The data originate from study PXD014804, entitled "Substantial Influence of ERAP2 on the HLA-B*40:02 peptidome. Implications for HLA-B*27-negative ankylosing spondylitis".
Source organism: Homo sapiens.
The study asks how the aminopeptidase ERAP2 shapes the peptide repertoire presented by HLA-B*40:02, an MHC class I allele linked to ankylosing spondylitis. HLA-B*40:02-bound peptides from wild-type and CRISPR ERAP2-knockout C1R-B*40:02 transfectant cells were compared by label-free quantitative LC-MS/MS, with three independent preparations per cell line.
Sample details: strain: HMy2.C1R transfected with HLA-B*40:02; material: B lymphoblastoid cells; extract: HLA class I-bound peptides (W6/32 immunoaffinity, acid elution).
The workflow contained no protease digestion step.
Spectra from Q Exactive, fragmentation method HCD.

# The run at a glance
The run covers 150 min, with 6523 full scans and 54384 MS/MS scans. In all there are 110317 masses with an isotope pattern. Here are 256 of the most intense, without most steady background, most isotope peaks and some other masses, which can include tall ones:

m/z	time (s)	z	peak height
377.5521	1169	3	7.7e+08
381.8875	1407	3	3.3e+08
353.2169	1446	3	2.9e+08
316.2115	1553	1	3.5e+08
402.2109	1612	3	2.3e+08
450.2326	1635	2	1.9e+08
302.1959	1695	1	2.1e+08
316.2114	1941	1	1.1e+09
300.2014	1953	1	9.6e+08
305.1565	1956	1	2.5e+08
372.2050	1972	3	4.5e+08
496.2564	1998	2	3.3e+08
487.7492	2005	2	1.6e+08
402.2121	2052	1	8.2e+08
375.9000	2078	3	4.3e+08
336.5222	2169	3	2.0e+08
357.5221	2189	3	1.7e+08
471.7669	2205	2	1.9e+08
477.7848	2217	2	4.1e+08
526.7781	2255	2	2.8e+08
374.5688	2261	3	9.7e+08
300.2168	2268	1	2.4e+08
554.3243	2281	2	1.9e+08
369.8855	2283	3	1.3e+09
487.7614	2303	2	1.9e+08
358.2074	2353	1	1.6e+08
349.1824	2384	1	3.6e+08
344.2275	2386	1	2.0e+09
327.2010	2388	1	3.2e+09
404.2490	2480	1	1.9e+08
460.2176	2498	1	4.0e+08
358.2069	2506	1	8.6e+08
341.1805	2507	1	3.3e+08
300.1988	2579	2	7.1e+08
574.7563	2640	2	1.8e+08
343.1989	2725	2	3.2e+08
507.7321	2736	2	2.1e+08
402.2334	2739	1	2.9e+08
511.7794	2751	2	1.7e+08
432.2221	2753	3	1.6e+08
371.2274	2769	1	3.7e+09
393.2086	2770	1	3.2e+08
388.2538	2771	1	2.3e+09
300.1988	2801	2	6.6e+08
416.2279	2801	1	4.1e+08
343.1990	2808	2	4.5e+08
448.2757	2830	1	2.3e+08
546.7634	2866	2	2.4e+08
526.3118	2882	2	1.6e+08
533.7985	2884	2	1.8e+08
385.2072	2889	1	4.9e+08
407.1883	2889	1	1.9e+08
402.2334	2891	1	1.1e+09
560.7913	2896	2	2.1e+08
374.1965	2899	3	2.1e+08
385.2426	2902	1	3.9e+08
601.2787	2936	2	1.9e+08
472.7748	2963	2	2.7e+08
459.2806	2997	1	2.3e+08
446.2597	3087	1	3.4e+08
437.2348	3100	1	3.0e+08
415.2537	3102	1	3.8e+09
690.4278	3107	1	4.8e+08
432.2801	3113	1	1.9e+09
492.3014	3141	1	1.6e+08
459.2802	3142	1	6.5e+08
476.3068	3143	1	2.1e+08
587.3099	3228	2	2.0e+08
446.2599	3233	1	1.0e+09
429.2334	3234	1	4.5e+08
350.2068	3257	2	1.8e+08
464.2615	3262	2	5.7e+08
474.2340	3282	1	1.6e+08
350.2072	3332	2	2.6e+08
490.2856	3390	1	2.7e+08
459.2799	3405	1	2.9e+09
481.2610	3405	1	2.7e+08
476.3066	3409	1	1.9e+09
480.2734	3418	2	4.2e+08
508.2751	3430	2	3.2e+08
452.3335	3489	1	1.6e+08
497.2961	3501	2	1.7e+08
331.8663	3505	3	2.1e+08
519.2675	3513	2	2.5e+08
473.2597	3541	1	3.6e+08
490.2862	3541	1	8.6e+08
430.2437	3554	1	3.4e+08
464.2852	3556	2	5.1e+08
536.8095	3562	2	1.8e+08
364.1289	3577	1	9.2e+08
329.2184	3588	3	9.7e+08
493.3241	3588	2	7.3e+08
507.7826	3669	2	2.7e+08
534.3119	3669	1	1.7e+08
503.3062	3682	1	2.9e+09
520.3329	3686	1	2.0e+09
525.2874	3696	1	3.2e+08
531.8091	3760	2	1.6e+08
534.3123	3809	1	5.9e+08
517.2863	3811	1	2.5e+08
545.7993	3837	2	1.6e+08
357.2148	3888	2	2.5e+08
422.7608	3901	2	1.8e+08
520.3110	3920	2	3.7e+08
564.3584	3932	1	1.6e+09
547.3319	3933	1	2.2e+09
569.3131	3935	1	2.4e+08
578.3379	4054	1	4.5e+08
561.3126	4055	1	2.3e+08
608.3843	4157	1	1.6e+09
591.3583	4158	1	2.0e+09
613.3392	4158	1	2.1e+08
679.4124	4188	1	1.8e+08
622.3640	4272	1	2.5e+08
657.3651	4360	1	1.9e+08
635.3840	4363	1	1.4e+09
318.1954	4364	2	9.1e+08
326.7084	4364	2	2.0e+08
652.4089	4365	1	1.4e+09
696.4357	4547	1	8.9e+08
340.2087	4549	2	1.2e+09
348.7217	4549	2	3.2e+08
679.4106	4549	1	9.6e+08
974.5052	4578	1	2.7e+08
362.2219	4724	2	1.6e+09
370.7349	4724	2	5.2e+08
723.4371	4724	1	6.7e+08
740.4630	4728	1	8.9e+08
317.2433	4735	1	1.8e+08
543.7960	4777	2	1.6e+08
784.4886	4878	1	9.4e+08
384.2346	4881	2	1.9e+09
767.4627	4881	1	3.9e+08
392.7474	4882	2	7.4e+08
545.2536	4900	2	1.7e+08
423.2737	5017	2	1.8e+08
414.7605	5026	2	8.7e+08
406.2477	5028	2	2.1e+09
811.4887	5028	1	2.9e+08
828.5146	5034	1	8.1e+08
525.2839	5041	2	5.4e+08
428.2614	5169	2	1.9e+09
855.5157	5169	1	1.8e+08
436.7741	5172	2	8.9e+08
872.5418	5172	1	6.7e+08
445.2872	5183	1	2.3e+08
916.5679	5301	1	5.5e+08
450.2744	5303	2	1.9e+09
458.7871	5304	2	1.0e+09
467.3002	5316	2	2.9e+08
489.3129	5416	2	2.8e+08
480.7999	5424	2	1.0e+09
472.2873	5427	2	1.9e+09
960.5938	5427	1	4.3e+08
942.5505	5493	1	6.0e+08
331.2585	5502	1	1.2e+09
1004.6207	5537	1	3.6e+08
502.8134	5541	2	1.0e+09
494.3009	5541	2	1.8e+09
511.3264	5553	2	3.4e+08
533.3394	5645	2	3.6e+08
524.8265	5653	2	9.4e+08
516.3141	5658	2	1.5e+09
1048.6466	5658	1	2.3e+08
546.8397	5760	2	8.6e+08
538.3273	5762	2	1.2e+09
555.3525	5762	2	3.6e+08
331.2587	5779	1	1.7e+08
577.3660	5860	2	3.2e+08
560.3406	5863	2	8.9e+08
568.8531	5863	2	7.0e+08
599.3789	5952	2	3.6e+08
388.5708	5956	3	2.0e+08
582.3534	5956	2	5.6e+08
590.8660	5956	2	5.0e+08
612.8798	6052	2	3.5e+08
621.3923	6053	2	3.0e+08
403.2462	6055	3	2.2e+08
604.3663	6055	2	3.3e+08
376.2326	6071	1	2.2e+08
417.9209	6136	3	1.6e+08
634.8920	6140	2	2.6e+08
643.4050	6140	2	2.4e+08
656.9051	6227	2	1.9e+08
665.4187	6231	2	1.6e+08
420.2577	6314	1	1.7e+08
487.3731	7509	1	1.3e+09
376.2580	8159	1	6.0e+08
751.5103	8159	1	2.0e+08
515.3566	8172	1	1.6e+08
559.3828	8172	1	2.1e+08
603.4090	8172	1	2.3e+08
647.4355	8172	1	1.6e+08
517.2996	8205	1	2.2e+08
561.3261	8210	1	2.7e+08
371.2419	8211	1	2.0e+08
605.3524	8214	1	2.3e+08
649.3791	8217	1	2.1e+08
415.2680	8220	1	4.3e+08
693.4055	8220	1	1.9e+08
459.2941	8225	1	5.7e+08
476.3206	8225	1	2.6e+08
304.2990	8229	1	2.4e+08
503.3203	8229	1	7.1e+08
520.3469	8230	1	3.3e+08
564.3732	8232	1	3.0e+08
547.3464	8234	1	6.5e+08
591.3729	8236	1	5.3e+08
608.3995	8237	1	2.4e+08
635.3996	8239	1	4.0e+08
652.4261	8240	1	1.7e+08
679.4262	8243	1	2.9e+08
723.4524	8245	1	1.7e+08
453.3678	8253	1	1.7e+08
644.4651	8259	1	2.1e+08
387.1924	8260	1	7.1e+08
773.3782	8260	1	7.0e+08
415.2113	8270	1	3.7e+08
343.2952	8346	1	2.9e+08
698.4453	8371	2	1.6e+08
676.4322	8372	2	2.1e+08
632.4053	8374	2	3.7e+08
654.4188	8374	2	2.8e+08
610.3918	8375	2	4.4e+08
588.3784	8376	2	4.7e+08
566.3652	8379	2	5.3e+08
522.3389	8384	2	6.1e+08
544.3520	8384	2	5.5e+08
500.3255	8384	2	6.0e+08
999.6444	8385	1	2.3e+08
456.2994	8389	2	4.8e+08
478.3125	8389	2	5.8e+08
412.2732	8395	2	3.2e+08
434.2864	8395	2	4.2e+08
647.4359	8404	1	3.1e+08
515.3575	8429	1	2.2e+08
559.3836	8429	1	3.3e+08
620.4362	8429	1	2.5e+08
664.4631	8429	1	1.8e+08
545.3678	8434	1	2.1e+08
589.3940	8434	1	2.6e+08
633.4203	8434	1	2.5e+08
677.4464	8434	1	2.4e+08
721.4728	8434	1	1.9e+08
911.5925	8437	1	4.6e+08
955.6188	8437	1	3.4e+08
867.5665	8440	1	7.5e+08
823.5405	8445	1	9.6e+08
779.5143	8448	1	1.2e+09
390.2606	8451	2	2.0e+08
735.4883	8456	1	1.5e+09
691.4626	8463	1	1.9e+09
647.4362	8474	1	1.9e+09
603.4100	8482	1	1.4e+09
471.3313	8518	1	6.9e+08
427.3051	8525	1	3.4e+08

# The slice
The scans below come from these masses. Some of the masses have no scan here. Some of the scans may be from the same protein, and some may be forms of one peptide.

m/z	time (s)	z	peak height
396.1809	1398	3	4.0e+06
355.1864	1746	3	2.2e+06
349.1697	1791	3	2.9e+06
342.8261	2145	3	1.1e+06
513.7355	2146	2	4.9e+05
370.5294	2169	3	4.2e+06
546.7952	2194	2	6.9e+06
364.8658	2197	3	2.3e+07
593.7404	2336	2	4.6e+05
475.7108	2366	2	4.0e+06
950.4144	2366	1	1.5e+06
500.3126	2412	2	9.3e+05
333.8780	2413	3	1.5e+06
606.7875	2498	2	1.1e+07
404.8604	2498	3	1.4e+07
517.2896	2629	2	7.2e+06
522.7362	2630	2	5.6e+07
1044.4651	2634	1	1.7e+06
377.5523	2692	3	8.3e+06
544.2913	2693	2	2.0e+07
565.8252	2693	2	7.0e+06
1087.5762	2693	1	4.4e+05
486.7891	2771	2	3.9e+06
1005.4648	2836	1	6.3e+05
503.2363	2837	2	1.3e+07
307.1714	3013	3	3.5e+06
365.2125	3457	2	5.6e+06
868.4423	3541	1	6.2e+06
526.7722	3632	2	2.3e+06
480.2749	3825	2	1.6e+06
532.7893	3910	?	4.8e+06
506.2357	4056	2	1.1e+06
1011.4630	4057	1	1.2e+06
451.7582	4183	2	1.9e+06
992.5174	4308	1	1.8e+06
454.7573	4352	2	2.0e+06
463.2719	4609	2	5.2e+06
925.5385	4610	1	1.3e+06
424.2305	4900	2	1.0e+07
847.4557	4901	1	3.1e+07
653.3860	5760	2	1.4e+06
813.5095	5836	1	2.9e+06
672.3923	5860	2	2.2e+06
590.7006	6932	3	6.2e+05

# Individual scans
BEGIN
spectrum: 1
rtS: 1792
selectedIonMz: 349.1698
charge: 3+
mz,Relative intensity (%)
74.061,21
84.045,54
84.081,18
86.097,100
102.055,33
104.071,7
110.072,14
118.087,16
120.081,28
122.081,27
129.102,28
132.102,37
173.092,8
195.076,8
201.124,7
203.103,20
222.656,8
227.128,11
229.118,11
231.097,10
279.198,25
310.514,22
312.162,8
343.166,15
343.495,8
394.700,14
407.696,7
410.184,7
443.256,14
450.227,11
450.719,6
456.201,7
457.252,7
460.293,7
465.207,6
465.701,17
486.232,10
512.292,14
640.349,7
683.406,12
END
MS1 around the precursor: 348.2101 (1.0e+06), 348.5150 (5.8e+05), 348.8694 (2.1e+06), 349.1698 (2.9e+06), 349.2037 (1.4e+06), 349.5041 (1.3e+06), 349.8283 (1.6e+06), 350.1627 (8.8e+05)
Possible identities:
  QEFEKHEV, 75%
Fragment matches: 84.045 Imm-E-H2O | 102.055 Imm-E | 120.081 Imm-F | 84.081 Imm-K-NH3 | 118.087 y1 | 343.166 p-H2O+++ | 394.700 y6++ | 110.072 Imm-H | 512.292 y4 | 229.118 y2-H2O | 312.162 y5-H2O++ | 343.495 p-NH3+++ | 456.201 b7-NH3++

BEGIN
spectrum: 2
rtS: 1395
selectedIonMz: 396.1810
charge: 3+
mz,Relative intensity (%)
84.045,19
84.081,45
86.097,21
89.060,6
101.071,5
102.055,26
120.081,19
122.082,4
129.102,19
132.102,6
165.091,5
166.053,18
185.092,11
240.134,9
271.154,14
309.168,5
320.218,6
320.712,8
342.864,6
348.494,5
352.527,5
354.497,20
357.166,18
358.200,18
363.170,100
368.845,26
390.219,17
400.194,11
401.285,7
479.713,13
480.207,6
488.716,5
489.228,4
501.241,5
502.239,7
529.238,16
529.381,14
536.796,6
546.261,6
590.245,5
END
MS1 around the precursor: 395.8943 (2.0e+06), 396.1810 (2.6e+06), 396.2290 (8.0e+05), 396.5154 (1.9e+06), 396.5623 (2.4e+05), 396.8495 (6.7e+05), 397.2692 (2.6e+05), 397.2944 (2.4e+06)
Possible identities:
  KEKEFEETM[+15.9949], 60%
Fragment matches: 84.081 Imm-K-NH3 | 102.055 Imm-E | 120.081 Imm-F | 84.045 Imm-E-H2O | 166.053 y1 | 240.134 b2-H2O | 502.239 b8-H2O++

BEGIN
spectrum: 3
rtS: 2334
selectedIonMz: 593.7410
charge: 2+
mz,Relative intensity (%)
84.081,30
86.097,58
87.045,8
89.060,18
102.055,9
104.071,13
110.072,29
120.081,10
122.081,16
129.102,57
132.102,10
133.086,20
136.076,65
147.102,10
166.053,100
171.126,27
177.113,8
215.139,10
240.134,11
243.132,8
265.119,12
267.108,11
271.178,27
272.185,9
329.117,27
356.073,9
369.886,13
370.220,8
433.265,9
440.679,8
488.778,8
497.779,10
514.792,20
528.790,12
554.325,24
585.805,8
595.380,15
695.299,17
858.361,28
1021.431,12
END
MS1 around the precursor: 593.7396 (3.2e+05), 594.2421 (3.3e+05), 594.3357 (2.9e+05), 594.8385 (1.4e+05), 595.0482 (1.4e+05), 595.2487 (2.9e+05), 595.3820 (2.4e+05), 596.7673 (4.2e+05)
Possible identities:
  LEHEGEYYM[+15.9949], 99%
Fragment matches: 166.053 y1 | 136.076 Imm-Y | 86.097 Imm-L/I | 110.072 Imm-H | 858.361 b7 | 329.117 y2 | 695.299 b6 | 265.119 y2-CH4SO | 1021.431 b8 | 267.108 int EH | 215.139 a2 | 102.055 Imm-E | 243.132 b2

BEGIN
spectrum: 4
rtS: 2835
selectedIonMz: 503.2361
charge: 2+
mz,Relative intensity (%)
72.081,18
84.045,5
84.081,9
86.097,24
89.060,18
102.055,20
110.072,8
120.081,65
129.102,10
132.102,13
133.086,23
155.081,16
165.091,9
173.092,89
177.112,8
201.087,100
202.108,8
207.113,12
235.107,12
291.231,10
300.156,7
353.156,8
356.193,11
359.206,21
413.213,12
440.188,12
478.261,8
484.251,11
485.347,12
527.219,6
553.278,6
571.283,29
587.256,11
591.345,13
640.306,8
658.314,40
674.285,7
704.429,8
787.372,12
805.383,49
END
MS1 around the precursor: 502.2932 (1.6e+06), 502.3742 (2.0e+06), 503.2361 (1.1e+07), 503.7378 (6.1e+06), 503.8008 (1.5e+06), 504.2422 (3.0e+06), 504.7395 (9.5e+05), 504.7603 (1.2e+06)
Possible identities:
  AEFSSAGHSL, 99%
Fragment matches: 201.087 b2 | 173.092 a2 | 120.081 Imm-F | 805.383 y8 | 658.314 y7 | 571.283 y6 | 86.097 Imm-L/I | 102.055 Imm-E | 132.102 y1 | 787.372 y8-H2O | 413.213 y4 | 207.113 int FS-CO | 235.107 int FS | 484.251 y5 | 356.193 y3 | 640.306 y7-H2O | 110.072 Imm-H | 353.156 int SAGH | 553.278 y6-H2O | 84.045 Imm-E-H2O

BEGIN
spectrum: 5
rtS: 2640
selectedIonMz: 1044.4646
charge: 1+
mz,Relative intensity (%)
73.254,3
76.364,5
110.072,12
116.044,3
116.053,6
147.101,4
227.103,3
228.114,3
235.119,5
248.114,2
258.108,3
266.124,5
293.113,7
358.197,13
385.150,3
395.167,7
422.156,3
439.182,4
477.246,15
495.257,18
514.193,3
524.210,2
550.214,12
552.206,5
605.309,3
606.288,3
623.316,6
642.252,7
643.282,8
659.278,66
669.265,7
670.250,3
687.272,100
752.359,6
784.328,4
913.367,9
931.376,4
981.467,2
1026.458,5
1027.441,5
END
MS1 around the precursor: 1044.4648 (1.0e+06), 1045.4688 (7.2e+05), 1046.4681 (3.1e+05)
Possible identities:
  YEEQHPEL, 99%
Fragment matches: 687.272 b5 | 659.278 a5 | 495.257 y4 | 477.246 y4-H2O | 358.197 y3 | 110.072 Imm-H | 550.214 b4 | 913.367 b7 | 395.167 int EQH | 669.265 b5-H2O | 293.113 b2 | 623.316 y5 | 752.359 y6 | 235.119 int HP | 1026.458 p-H2O | 1027.441 p-NH3 | 266.124 int QH | 784.328 b6 | 422.156 b3 | 670.250 b5-NH3 | 606.288 y5-NH3 | 258.108 int EQ | 227.103 int PE | 605.309 y5-H2O | 524.210 int EEQH

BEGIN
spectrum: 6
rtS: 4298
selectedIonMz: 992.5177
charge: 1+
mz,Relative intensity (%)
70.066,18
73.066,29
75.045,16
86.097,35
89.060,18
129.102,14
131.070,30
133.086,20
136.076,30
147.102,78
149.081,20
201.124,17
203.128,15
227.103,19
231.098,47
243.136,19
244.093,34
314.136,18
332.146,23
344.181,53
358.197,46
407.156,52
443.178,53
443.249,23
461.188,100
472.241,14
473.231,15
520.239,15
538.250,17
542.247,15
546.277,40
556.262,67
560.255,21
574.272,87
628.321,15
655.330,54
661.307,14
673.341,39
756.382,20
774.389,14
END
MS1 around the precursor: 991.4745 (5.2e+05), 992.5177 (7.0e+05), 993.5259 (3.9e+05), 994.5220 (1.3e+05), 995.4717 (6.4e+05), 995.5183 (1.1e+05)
Possible identities:
  TETEIVTSL, 99%
Fragment matches: 461.188 b4 | 574.272 b5 | 556.262 b5-H2O | 655.330 b6-H2O | 443.178 b4-H2O | 344.181 int TEI | 231.098 b2 | 546.277 a5 | 673.341 b6 | 86.097 Imm-L/I | 443.249 int TEIV | 332.146 b3 | 756.382 b7-H2O | 243.136 int EI | 201.124 y2-H2O | 774.389 b7
Another precursor seems to contribute: NEYLNPEL, 1+, precursor 991.48. Ions: 244.093 b2 | 358.197 y3 | 407.156 b3 | 472.241 y4 | 520.239 b4

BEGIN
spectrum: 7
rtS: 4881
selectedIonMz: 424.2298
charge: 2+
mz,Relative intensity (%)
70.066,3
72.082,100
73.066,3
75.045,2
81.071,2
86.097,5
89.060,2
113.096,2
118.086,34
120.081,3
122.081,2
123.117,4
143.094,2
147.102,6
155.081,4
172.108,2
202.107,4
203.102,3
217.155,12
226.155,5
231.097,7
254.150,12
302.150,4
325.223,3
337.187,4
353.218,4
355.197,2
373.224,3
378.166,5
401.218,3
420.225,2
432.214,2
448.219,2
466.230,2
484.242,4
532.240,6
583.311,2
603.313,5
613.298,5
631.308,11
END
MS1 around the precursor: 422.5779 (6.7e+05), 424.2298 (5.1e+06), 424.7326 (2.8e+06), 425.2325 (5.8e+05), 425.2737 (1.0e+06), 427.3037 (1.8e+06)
Possible identities:
  TEFPGVVV, 90%
Fragment matches: 72.082 Imm-V | 118.086 y1 | 254.150 int PGV | 217.155 y2 | 631.308 b6 | 231.097 b2 | 532.240 b5 | 378.166 b3 | 603.313 a6 | 613.298 b6-H2O | 353.218 int PGVV | 155.081 int PG | 302.150 int FPG | 401.218 int FPGV | 120.081 Imm-F | 70.066 Imm-P | 203.102 a2

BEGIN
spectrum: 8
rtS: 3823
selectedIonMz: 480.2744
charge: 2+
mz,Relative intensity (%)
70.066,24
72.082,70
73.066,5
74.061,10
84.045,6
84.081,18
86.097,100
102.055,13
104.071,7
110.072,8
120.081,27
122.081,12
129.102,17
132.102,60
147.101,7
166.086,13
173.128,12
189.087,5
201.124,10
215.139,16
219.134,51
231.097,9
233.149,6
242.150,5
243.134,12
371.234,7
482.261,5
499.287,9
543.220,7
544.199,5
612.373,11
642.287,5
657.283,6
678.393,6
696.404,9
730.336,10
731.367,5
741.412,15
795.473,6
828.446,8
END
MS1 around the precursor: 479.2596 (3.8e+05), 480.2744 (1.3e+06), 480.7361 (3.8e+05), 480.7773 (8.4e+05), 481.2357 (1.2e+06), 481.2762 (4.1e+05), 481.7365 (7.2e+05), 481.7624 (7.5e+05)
Possible identities:
  KEIQLESL, 80%
  KLQELESL, 15%
Fragment matches, taking the likeliest candidate: 86.097 Imm-L/I | 132.102 y1 | 219.134 y2 | 84.081 Imm-K-NH3 | 215.139 int EI-CO | 741.412 b6 | 102.055 Imm-E | 243.134 int EI | 612.373 b5 | 201.124 y2-H2O | 499.287 b4 | 828.446 b7 | 84.045 Imm-E-H2O | 242.150 int IQ | 482.261 b4-NH3

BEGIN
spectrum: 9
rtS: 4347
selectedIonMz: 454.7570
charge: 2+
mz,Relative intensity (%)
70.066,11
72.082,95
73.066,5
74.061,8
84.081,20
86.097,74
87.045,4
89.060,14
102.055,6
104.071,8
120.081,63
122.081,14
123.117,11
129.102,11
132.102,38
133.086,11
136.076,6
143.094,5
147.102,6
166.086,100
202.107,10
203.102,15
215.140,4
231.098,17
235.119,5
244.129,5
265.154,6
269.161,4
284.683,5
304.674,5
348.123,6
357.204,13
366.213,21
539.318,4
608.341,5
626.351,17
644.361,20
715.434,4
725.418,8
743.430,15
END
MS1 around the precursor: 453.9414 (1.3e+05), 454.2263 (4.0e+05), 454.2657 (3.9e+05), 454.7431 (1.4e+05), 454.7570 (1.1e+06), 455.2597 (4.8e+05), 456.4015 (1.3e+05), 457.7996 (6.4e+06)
Possible identities: unassigned

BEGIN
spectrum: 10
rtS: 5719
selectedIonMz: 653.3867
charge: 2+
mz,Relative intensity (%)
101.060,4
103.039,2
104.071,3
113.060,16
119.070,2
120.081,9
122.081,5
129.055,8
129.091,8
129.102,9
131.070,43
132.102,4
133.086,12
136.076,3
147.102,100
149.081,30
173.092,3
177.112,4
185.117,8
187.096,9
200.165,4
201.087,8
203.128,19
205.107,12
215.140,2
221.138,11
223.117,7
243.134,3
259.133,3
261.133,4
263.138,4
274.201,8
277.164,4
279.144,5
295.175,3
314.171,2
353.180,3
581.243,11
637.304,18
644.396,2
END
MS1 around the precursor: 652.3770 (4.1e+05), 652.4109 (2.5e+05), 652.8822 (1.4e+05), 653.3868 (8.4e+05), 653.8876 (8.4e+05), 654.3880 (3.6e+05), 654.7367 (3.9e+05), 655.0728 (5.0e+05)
Possible identities: unknown

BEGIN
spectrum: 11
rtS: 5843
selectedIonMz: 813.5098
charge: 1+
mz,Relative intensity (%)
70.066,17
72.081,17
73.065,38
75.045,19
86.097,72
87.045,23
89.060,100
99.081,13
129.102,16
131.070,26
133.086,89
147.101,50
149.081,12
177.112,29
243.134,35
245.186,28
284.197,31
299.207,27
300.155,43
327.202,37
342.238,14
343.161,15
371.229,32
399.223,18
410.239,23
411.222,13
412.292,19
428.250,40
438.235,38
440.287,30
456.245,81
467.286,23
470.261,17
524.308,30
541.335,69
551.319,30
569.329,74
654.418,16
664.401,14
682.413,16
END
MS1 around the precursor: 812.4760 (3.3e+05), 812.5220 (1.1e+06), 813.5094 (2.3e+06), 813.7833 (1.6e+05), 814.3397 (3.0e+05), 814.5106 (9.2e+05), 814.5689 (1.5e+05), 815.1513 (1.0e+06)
Possible identities:
  IEGVGILL, 99%
Fragment matches: 456.245 b5 | 569.329 b6 | 86.097 Imm-L/I | 541.335 a6 | 300.155 b3 | 428.250 a5 | 438.235 b5-H2O | 327.202 int GVGI | 243.134 b2 | 371.229 a4 | 284.197 int GIL | 551.319 b6-H2O | 245.186 y2 | 399.223 b4 | 72.081 Imm-V | 654.418 a7 | 682.413 b7 | 343.161 int EGVG | 664.401 b7-H2O

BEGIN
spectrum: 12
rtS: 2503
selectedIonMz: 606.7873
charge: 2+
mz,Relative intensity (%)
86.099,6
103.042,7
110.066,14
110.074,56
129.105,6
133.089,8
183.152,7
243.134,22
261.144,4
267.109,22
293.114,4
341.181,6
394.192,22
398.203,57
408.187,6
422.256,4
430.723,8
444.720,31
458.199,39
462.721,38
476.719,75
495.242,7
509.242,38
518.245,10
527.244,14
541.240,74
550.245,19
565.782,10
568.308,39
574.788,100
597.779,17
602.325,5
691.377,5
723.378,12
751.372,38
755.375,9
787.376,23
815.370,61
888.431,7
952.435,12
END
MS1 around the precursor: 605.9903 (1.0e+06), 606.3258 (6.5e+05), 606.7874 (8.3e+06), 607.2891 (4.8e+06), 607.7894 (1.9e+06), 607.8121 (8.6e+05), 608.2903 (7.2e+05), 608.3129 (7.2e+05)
Possible identities:
  REGDM[+15.9949]PIHEL, 90%
Fragment matches: 574.788 p-CH4SO++ | 476.719 b8++ | 541.240 b9++ | 815.370 b7 | 398.203 y3 | 458.199 b4 | 751.372 b7-CH4SO | 787.376 a7 | 243.134 y2-H2O | 267.109 int HE | 597.779 p-H2O++ | 952.435 b8 | 755.375 y6 | 495.242 int M[+15.9949]PIH | 888.431 b8-CH4SO | 408.187 b7++ | 691.377 y6-CH4SO | 261.144 y2

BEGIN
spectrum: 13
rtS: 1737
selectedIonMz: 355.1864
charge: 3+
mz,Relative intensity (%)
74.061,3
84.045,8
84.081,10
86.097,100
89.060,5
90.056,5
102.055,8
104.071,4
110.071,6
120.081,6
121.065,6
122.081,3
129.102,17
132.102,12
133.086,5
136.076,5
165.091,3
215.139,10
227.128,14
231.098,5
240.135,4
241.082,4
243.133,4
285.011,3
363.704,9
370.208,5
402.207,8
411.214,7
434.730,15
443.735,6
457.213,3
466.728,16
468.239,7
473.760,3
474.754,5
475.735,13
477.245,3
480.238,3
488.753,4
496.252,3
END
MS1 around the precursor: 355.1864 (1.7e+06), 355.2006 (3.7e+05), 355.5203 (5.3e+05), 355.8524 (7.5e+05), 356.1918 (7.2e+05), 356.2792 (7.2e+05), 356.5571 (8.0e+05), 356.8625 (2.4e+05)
Possible identities:
  LEEEM[+15.9949]RKI, 65%
  LEEEM[+15.9949]RKL, 20%
Fragment matches, taking the likeliest candidate: 86.097 Imm-L/I | 466.728 b7++ | 475.735 y7++ | 132.102 y1 | 84.081 Imm-K-NH3 | 215.139 a2 | 402.207 y6-H2O++ | 102.055 Imm-E | 84.045 Imm-E-H2O | 411.214 y6++ | 443.735 y7-CH4SO++ | 243.133 b2

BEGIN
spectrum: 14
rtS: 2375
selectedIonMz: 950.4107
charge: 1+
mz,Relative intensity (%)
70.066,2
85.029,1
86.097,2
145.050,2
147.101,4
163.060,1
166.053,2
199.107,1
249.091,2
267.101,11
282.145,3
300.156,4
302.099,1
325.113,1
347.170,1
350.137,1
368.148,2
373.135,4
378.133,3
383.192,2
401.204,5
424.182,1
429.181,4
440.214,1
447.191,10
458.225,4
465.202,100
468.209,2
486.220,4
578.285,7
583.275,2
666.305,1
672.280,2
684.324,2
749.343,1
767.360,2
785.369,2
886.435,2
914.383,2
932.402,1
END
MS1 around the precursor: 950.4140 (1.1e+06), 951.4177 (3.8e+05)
Possible identities:
  AEGDLPTTM[+15.9949], 99%
Fragment matches: 465.202 y4 | 267.101 y2 | 447.191 y4-H2O | 578.285 y5 | 401.204 y4-CH4SO | 486.220 b5 | 373.135 b4 | 458.225 a5 | 300.156 int PTT | 282.145 int PTT-H2O | 249.091 y2-H2O | 767.360 b8-H2O | 785.369 b8 | 383.192 int GDLP | 684.324 b7 | 70.066 Imm-P | 166.053 y1 | 86.097 Imm-L/I | 368.148 y3 | 468.209 b5-H2O | 583.275 b6 | 199.107 int PT | 666.305 b7-H2O | 350.137 y3-H2O | 932.402 p-H2O | 302.099 int EGD

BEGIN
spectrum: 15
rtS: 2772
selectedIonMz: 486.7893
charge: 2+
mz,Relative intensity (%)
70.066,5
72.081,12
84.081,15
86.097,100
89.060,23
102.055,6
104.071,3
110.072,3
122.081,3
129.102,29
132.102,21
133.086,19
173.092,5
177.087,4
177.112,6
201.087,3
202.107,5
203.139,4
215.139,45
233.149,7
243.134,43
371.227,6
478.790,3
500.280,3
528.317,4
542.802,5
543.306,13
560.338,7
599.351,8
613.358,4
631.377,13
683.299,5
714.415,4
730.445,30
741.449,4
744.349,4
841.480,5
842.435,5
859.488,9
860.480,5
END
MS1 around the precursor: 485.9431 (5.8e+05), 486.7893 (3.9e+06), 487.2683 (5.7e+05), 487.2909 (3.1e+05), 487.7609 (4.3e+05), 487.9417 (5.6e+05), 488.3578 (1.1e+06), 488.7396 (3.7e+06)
Possible identities:
  IEVAKTQAL, 99%
Fragment matches: 86.097 Imm-L/I | 215.139 a2 | 243.134 b2 | 730.445 y7 | 132.102 y1 | 84.081 Imm-K-NH3 | 631.377 y6 | 72.081 Imm-V | 859.488 y8 | 560.338 y5 | 102.055 Imm-E | 841.480 b8 | 203.139 y2

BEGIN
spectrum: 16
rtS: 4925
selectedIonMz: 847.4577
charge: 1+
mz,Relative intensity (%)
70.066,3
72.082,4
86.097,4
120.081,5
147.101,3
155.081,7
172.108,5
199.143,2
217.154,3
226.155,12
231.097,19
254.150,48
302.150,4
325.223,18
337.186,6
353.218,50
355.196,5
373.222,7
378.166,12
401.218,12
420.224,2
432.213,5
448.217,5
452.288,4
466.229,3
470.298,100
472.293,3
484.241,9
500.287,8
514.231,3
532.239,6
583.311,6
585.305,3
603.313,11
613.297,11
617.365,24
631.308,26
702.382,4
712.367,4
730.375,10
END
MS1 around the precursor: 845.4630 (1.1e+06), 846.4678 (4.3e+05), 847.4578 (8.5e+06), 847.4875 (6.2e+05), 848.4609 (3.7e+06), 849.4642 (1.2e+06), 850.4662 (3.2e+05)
The same neutral mass as scan 7, in a different charge state. The peaks in common include that scan's b2, b3, b5, b6 and y2.
Possible identities:
  TEFPGVVV, 99%
Fragment matches: 470.298 y5 | 353.218 int PGVV | 254.150 int PGV | 631.308 b6 | 617.365 y6 | 231.097 b2 | 401.218 int FPGV | 378.166 b3 | 603.313 a6 | 613.297 b6-H2O | 730.375 b7 | 155.081 int PG | 532.239 b5 | 120.081 Imm-F | 302.150 int FPG | 702.382 a7 | 712.367 b7-H2O | 72.082 Imm-V | 70.066 Imm-P | 514.231 b5-H2O | 217.154 y2 | 199.143 y2-H2O

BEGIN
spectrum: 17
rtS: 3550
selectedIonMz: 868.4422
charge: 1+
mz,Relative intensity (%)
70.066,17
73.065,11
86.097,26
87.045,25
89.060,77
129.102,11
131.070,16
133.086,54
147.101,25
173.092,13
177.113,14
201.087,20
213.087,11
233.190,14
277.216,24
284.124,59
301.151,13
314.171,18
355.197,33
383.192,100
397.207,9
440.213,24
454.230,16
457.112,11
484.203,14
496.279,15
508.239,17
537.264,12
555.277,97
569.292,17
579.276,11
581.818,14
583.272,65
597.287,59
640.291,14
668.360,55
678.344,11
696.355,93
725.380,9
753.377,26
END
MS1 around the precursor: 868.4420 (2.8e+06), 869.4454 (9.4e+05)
Possible identities:
  AELPDAVGP, 99%
Fragment matches: 383.192 int PDAV | 555.277 y6 | 696.355 b7 | 597.287 b6 | 284.124 int PDA | 668.360 y7 | 86.097 Imm-L/I | 753.377 b8 | 440.213 y5-H2O | 201.087 b2 | 314.171 b3 | 508.239 b5-H2O | 569.292 a6 | 70.066 Imm-P | 173.092 y2 | 537.264 y6-H2O | 678.344 b7-H2O | 579.276 b6-H2O | 213.087 int PD | 725.380 a8 | 397.207 int LPDA

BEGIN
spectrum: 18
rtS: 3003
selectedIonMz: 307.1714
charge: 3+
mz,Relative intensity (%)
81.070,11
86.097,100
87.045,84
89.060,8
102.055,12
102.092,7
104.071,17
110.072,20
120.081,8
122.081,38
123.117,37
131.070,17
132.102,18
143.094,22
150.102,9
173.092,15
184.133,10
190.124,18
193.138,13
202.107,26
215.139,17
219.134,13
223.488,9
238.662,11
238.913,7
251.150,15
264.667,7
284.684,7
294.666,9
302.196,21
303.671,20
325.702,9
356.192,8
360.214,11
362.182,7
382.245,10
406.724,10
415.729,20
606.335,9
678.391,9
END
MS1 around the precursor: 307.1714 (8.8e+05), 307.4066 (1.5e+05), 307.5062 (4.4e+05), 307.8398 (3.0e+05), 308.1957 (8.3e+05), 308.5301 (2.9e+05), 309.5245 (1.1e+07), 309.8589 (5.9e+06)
Possible identities:
  AEIHLHSL, 99%
Fragment matches: 86.097 Imm-L/I | 110.072 Imm-H | 303.671 y5++ | 415.729 y7-H2O++ | 132.102 y1 | 173.092 a2 | 219.134 y2 | 102.055 Imm-E | 360.214 y6++ | 606.335 y5 | 294.666 y5-H2O++ | 356.192 y3

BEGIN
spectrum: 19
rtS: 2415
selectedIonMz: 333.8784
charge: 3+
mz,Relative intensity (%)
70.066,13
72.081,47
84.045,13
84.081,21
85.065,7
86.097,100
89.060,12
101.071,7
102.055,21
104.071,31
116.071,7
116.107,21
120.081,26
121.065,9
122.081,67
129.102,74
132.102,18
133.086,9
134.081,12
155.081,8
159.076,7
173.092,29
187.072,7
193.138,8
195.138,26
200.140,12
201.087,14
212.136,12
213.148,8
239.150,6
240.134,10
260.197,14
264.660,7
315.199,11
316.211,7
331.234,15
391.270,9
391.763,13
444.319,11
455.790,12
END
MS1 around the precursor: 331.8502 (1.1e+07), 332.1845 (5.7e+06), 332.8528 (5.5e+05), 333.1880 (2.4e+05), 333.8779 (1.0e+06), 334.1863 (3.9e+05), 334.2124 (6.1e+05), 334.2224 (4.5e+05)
Possible identities:
  AEQKVIAKL, 95%
Fragment matches: 86.097 Imm-L/I | 72.081 Imm-V | 173.092 a2 | 84.081 Imm-K-NH3 | 102.055 Imm-E | 132.102 y1 | 331.234 y3 | 260.197 y2 | 201.087 b2 | 391.763 y7-NH3++ | 84.045 Imm-E-H2O | 455.790 y8-H2O++ | 444.319 y4 | 101.071 Imm-Q

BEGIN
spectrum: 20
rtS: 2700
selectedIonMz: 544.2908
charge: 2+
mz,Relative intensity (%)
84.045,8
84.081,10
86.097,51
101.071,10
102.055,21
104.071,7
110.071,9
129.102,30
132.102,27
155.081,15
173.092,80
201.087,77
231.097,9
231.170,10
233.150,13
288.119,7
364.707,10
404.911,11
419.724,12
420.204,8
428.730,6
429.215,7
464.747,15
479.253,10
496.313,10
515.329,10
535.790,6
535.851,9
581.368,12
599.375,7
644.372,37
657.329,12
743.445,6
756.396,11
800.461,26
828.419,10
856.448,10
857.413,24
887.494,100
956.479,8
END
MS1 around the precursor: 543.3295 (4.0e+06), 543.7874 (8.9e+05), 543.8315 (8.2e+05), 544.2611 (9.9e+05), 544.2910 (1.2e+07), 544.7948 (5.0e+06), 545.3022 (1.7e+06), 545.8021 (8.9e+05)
Possible identities:
  AESGVERQVL, 99%
Fragment matches: 887.494 y8 | 173.092 a2 | 201.087 b2 | 86.097 Imm-L/I | 644.372 y5 | 132.102 y1 | 800.461 y7 | 857.413 b8 | 102.055 Imm-E | 515.329 y4 | 101.071 Imm-Q | 231.170 y2 | 956.479 b9 | 420.204 b8-H2O++ | 84.045 Imm-E-H2O | 288.119 b3 | 743.445 y6

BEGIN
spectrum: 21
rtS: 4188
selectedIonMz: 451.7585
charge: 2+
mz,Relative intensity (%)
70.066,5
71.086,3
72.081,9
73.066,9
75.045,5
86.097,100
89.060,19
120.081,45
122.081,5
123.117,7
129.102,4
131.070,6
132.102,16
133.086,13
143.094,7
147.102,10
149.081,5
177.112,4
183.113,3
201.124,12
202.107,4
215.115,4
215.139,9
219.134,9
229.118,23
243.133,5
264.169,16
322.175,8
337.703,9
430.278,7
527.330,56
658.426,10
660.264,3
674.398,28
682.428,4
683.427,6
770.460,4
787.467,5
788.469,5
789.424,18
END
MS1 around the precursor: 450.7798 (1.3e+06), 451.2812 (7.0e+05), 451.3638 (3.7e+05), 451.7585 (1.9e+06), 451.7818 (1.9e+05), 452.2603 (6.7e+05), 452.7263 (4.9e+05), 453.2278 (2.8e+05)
Possible identities:
  IDFPARAI, 98%
Fragment matches: 86.097 Imm-L/I | 527.330 y5 | 120.081 Imm-F | 674.398 y6 | 229.118 b2 | 789.424 y7 | 132.102 y1 | 264.169 y5++ | 201.124 a2 | 337.703 y6++ | 430.278 y4 | 70.066 Imm-P

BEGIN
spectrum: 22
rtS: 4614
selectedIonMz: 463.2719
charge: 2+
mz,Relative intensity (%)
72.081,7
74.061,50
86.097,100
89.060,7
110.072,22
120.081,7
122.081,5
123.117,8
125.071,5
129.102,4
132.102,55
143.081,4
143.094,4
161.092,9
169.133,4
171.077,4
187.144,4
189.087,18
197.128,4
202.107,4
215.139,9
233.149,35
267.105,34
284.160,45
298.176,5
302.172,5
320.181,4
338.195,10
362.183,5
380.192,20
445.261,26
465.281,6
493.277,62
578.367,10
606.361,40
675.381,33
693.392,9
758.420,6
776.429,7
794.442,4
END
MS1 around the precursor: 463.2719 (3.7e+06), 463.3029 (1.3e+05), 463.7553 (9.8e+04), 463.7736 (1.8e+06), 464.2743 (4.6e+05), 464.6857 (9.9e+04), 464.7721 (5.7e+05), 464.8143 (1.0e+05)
Possible identities:
  HELLISTL, 99%
Fragment matches: 86.097 Imm-L/I | 493.277 b4 | 132.102 y1 | 74.061 Imm-T | 606.361 b5 | 233.149 y2 | 675.381 b6-H2O | 110.072 Imm-H | 380.192 b3 | 189.087 int ST | 338.195 b6-H2O++ | 578.367 a5 | 215.139 y2-H2O | 693.392 b6 | 161.092 int ST-CO | 776.429 b7-H2O | 465.281 a4 | 362.183 b3-H2O | 302.172 y3-H2O | 171.077 int ST-H2O | 794.442 b7 | 320.181 y3

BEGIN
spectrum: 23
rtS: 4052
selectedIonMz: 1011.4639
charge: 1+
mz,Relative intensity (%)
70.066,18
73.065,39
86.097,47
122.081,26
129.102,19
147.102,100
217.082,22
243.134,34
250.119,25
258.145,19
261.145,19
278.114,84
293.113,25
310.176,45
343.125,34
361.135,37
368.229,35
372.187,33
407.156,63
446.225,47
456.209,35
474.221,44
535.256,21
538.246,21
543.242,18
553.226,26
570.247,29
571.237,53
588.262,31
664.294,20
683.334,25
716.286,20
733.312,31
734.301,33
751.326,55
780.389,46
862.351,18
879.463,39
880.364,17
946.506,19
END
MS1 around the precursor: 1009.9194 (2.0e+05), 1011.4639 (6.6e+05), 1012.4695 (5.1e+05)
Possible identities:
  SESGINYEI, 99%
Fragment matches: 407.156 int NYE | 751.326 b7 | 571.237 b6-NH3 | 446.225 a5 | 86.097 Imm-L/I | 474.221 b5 | 361.135 b4 | 456.209 b5-H2O | 343.125 b4-H2O | 243.134 y2-H2O | 372.187 int SGIN | 734.301 b7-NH3 | 588.262 b6 | 733.312 b7-H2O | 570.247 b6-H2O | 217.082 b2 | 538.246 y4 | 258.145 int SGI | 261.145 y2 | 862.351 b8-H2O | 880.364 b8

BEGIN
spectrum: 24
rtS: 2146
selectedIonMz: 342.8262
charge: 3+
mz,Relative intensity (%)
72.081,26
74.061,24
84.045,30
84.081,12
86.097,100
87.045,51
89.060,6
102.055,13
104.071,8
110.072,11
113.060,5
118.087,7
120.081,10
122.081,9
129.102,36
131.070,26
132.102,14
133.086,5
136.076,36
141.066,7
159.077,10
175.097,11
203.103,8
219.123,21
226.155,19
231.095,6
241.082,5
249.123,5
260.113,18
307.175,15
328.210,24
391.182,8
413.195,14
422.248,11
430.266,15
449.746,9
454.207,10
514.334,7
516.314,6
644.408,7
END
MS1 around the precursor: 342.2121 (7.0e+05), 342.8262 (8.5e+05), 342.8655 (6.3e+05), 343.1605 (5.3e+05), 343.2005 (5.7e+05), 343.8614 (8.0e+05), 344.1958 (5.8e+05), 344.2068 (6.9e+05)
Possible identities:
  TEEFHGHAV, 85%
Fragment matches: 84.045 Imm-E-H2O | 72.081 Imm-V | 74.061 a1 | 102.055 Imm-E | 110.072 Imm-H | 120.081 Imm-F | 454.207 y8-H2O++ | 203.103 a2 | 118.087 y1 | 231.095 b2

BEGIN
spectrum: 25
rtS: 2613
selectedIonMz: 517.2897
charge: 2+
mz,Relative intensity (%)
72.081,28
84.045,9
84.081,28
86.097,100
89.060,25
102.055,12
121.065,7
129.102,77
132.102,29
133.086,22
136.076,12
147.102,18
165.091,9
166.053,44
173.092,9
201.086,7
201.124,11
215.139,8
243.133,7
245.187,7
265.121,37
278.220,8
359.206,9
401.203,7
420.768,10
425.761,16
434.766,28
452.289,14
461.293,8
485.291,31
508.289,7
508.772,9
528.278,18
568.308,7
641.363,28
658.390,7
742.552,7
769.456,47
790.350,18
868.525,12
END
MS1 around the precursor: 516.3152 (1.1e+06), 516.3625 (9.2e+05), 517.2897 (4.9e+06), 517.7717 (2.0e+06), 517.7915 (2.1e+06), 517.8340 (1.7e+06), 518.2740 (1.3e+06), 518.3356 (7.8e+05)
Possible identities:
  REIELKVM[+15.9949], 75%
  LREEIKVM[+15.9949], 25%
Fragment matches, taking the likeliest candidate: 86.097 Imm-L/I | 769.456 b6 | 166.053 y1 | 265.121 y2 | 485.291 p-CH4SO++ | 641.363 b5 | 72.081 Imm-V | 84.081 Imm-K-NH3 | 434.766 b7++ | 528.278 b4 | 425.761 b7-H2O++ | 868.525 b7 | 102.055 Imm-E | 201.124 y2-CH4SO | 508.772 p-NH3++ | 84.045 Imm-E-H2O | 215.139 int EI-CO | 508.289 p-H2O++ | 243.133 int EI

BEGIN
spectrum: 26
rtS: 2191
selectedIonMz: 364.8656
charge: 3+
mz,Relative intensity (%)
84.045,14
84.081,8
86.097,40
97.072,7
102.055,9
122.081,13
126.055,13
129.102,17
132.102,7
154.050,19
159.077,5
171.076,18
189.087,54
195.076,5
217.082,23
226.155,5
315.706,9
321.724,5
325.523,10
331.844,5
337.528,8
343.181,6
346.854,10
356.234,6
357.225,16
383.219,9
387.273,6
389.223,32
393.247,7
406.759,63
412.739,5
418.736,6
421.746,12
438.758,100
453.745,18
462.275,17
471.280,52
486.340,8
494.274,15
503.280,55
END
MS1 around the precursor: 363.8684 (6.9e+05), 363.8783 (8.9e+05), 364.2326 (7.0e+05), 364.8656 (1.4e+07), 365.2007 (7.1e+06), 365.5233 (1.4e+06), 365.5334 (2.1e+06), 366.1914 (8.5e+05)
Possible identities:
  SEM[+15.9949]SRVIRV, 99%
Fragment matches: 438.758 y7++ | 406.759 y7-CH4SO++ | 503.280 y8++ | 189.087 a2 | 471.280 y8-CH4SO++ | 86.097 Imm-L/I | 217.082 b2 | 494.274 y8-H2O++ | 84.045 Imm-E-H2O | 102.055 Imm-E | 486.340 y4 | 356.234 y6-H2O++ | 387.273 y3 | 321.724 y5++

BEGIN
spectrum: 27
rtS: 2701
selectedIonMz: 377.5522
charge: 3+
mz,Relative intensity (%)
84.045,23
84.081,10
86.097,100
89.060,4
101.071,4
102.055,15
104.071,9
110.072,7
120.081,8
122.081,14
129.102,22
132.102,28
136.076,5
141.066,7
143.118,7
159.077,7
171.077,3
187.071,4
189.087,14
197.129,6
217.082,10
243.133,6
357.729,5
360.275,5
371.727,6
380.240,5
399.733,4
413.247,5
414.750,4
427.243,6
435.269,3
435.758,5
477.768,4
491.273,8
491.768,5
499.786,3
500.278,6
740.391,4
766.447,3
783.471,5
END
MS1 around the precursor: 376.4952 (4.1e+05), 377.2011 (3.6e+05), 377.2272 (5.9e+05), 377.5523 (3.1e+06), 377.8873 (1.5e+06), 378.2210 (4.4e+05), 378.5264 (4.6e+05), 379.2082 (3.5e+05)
Possible identities:
  SEKKVGIQEL, 90%
Fragment matches: 86.097 Imm-L/I | 132.102 y1 | 84.045 Imm-E-H2O | 102.055 Imm-E | 189.087 a2 | 217.082 b2 | 84.081 Imm-K-NH3 | 491.273 b9-H2O++ | 243.133 y2-H2O | 427.243 b8-NH3++ | 500.278 b9++ | 371.727 b7++ | 491.768 b9-NH3++ | 435.758 b8++ | 101.071 Imm-Q

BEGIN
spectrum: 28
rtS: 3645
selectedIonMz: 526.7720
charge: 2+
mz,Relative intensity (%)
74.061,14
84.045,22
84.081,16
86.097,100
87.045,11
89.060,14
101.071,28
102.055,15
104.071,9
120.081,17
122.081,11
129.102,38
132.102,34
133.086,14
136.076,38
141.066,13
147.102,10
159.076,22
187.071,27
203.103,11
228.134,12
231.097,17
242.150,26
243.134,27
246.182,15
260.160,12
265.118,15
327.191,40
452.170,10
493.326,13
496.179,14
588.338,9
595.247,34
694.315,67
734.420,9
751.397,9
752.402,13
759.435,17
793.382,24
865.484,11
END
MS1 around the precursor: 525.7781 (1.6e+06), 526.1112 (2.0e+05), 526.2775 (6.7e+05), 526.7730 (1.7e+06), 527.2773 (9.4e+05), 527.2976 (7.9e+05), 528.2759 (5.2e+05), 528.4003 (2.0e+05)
Possible identities:
  NEHDVVVQL, 99%
Fragment matches: 86.097 Imm-L/I | 694.315 b6 | 132.102 y1 | 595.247 b5 | 101.071 Imm-Q | 243.134 y2-NH3 | 242.150 y2-H2O | 793.382 b7 | 84.045 Imm-E-H2O | 102.055 Imm-E | 496.179 b4 | 260.160 y2

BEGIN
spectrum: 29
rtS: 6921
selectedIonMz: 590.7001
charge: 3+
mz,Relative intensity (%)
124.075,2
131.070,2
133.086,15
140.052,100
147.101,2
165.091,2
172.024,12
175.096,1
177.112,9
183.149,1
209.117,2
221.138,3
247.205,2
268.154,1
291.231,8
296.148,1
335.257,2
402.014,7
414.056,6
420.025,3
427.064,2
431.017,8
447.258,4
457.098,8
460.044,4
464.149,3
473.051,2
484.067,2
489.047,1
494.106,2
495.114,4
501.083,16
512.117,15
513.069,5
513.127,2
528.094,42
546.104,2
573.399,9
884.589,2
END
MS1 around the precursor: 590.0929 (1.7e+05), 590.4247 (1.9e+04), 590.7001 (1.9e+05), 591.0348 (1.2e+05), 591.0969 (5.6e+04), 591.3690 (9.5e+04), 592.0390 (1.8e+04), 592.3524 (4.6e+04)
Possible identities: none found

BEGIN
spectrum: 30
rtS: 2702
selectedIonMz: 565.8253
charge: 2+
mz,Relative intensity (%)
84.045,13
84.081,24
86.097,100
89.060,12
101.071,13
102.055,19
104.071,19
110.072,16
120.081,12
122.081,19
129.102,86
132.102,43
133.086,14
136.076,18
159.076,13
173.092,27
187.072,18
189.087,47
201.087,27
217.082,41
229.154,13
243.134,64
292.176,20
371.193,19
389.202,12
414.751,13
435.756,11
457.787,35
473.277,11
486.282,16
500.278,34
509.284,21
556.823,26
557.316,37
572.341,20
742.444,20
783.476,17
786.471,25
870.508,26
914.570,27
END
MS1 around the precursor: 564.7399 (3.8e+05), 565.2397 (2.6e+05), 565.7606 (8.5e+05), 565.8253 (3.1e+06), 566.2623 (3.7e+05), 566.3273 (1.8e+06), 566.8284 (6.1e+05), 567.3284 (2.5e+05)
Same neutral mass as scan 27, at another charge and at about the same time. Shared peaks include that scan's b2, b8++, b9++ and y1.
Possible identities:
  SEKKVGIQEL, 99%
Fragment matches: 86.097 Imm-L/I | 243.134 y2-H2O | 189.087 a2 | 132.102 y1 | 217.082 b2 | 557.316 p-NH3++ | 457.787 y8++ | 500.278 b9++ | 914.570 y8 | 556.823 p-H2O++ | 870.508 b8 | 786.471 y7 | 84.081 Imm-K-NH3 | 742.444 b7 | 572.341 b5 | 102.055 Imm-E | 371.193 y3-H2O | 84.045 Imm-E-H2O | 101.071 Imm-Q | 389.202 y3 | 473.277 b4 | 435.756 b8++

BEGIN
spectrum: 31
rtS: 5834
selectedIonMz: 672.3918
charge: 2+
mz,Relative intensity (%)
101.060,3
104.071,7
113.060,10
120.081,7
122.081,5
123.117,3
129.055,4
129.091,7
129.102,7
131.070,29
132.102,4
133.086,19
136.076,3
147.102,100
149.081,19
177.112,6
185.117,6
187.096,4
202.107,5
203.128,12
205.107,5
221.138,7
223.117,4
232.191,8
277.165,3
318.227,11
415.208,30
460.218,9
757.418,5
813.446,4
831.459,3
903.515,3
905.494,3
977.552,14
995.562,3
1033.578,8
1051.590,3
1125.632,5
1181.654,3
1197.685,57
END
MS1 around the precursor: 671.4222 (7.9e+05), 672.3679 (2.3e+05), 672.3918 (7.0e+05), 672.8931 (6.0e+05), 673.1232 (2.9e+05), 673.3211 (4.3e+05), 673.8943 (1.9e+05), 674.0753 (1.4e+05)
Possible identities: no confident match

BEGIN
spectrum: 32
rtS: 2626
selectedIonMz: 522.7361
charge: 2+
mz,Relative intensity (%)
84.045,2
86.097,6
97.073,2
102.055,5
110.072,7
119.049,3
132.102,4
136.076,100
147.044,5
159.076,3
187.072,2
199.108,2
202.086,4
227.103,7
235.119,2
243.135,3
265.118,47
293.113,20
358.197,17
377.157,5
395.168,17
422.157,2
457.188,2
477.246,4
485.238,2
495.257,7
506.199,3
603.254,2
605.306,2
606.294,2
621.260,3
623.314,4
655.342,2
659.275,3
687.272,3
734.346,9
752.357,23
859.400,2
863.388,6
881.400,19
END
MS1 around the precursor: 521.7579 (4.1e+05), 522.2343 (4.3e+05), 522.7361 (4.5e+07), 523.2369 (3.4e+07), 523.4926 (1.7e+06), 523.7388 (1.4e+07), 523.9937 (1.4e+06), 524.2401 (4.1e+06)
The same neutral mass as scan 5, in a different charge state and at about the same time. The peaks in common include scan 5's b2, b3, b5, y3, y4, y5 and y6.
Possible identities:
  YEEQHPEL, 99%
Fragment matches: 136.076 Imm-Y | 265.118 a2 | 752.357 y6 | 293.113 b2 | 881.400 y7 | 358.197 y3 | 395.168 int EQH | 734.346 y6-H2O | 227.103 int PE | 495.257 y4 | 110.072 Imm-H | 863.388 y7-H2O | 86.097 Imm-L/I | 377.157 int EQH-H2O | 102.055 Imm-E | 132.102 y1 | 477.246 y4-H2O | 623.314 y5 | 659.275 a5 | 243.135 y2-H2O | 687.272 b5 | 422.157 b3 | 84.045 Imm-E-H2O | 457.188 b7++ | 235.119 int HP | 605.306 y5-H2O | 199.108 int PE-CO | 606.294 y5-NH3

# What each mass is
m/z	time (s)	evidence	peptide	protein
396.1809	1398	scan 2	KEKEFEETM[+15.9949] (uncertain)	DCTN1, if the peptide is right
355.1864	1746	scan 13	LEEEM[+15.9949]RKI (I or L uncertain)	CNOT8 (or a close relative)
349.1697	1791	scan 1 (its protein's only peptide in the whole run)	QEFEKHEV (uncertain)	DUSP22, if the peptide is right (rests on one peptide)
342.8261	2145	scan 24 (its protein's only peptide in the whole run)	TEEFHGHAV	RIC8A (rests on one peptide)
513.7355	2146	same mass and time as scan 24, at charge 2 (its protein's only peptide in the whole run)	TEEFHGHAV	RIC8A (rests on one peptide)
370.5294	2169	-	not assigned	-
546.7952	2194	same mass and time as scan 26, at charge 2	SEM[+15.9949]SRVIRV	KIF20B
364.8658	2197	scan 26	SEM[+15.9949]SRVIRV	KIF20B
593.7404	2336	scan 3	LEHEGEYYM[+15.9949]	MICU2
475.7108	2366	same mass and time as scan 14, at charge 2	AEGDLPTTM[+15.9949]	DHX9
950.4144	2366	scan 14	AEGDLPTTM[+15.9949]	DHX9
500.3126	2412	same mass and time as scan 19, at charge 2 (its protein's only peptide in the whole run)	AEQKVIAKL	WDR17 (rests on one peptide)
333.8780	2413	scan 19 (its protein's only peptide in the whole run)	AEQKVIAKL	WDR17 (rests on one peptide)
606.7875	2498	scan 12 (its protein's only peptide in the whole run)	REGDM[+15.9949]PIHEL	MIER1 (rests on one peptide)
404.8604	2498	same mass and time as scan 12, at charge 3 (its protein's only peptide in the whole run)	REGDM[+15.9949]PIHEL	MIER1 (rests on one peptide)
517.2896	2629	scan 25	REIELKVM[+15.9949] (uncertain)	U2SURP, if the peptide is right
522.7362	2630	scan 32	YEEQHPEL	IL32
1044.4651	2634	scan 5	YEEQHPEL	IL32
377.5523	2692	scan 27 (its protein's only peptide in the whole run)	SEKKVGIQEL	RPF1 (rests on one peptide)
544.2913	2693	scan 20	AESGVERQVL	PSMB6
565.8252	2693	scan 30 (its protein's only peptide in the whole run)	SEKKVGIQEL	RPF1 (rests on one peptide)
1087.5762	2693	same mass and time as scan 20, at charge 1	AESGVERQVL	PSMB6
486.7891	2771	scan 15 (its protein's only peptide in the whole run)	IEVAKTQAL	TRIM65 (rests on one peptide)
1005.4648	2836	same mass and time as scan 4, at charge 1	AEFSSAGHSL	CEP85
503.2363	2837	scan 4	AEFSSAGHSL	CEP85
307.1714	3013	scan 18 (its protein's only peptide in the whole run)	AEIHLHSL	PIM1 (rests on one peptide)
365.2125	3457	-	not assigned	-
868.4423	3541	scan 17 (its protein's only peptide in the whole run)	AELPDAVGP	QKI (rests on one peptide)
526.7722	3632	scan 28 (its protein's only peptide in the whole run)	NEHDVVVQL	RNF13 (rests on one peptide)
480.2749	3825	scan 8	KEIQLESL (uncertain)	CEP85, if the peptide is right
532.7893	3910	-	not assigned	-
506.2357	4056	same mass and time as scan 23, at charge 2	SESGINYEI	DPM1
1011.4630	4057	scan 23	SESGINYEI	DPM1
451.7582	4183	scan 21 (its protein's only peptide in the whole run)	IDFPARAI	FANCL (rests on one peptide)
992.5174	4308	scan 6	TETEIVTSL	BBS2
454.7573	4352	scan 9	not assigned	-
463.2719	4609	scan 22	HELLISTL	ANKRD52
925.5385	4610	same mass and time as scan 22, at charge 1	HELLISTL	ANKRD52
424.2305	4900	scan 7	TEFPGVVV	CNOT8
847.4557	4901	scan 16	TEFPGVVV	CNOT8
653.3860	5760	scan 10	not assigned	-
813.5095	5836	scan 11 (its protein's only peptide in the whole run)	IEGVGILL	TIMM17B (rests on one peptide)
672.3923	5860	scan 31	not assigned	-
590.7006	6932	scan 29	not assigned	-

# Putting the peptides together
- Scans 7, 13 and 16: 2 peptides of CCR4-NOT transcription complex subunit 8 (CNOT8, Q9UFF9). These scans cover residues 20-27 and 41-48 of its 292 residues. 1 of the peptides could also come from a close relative.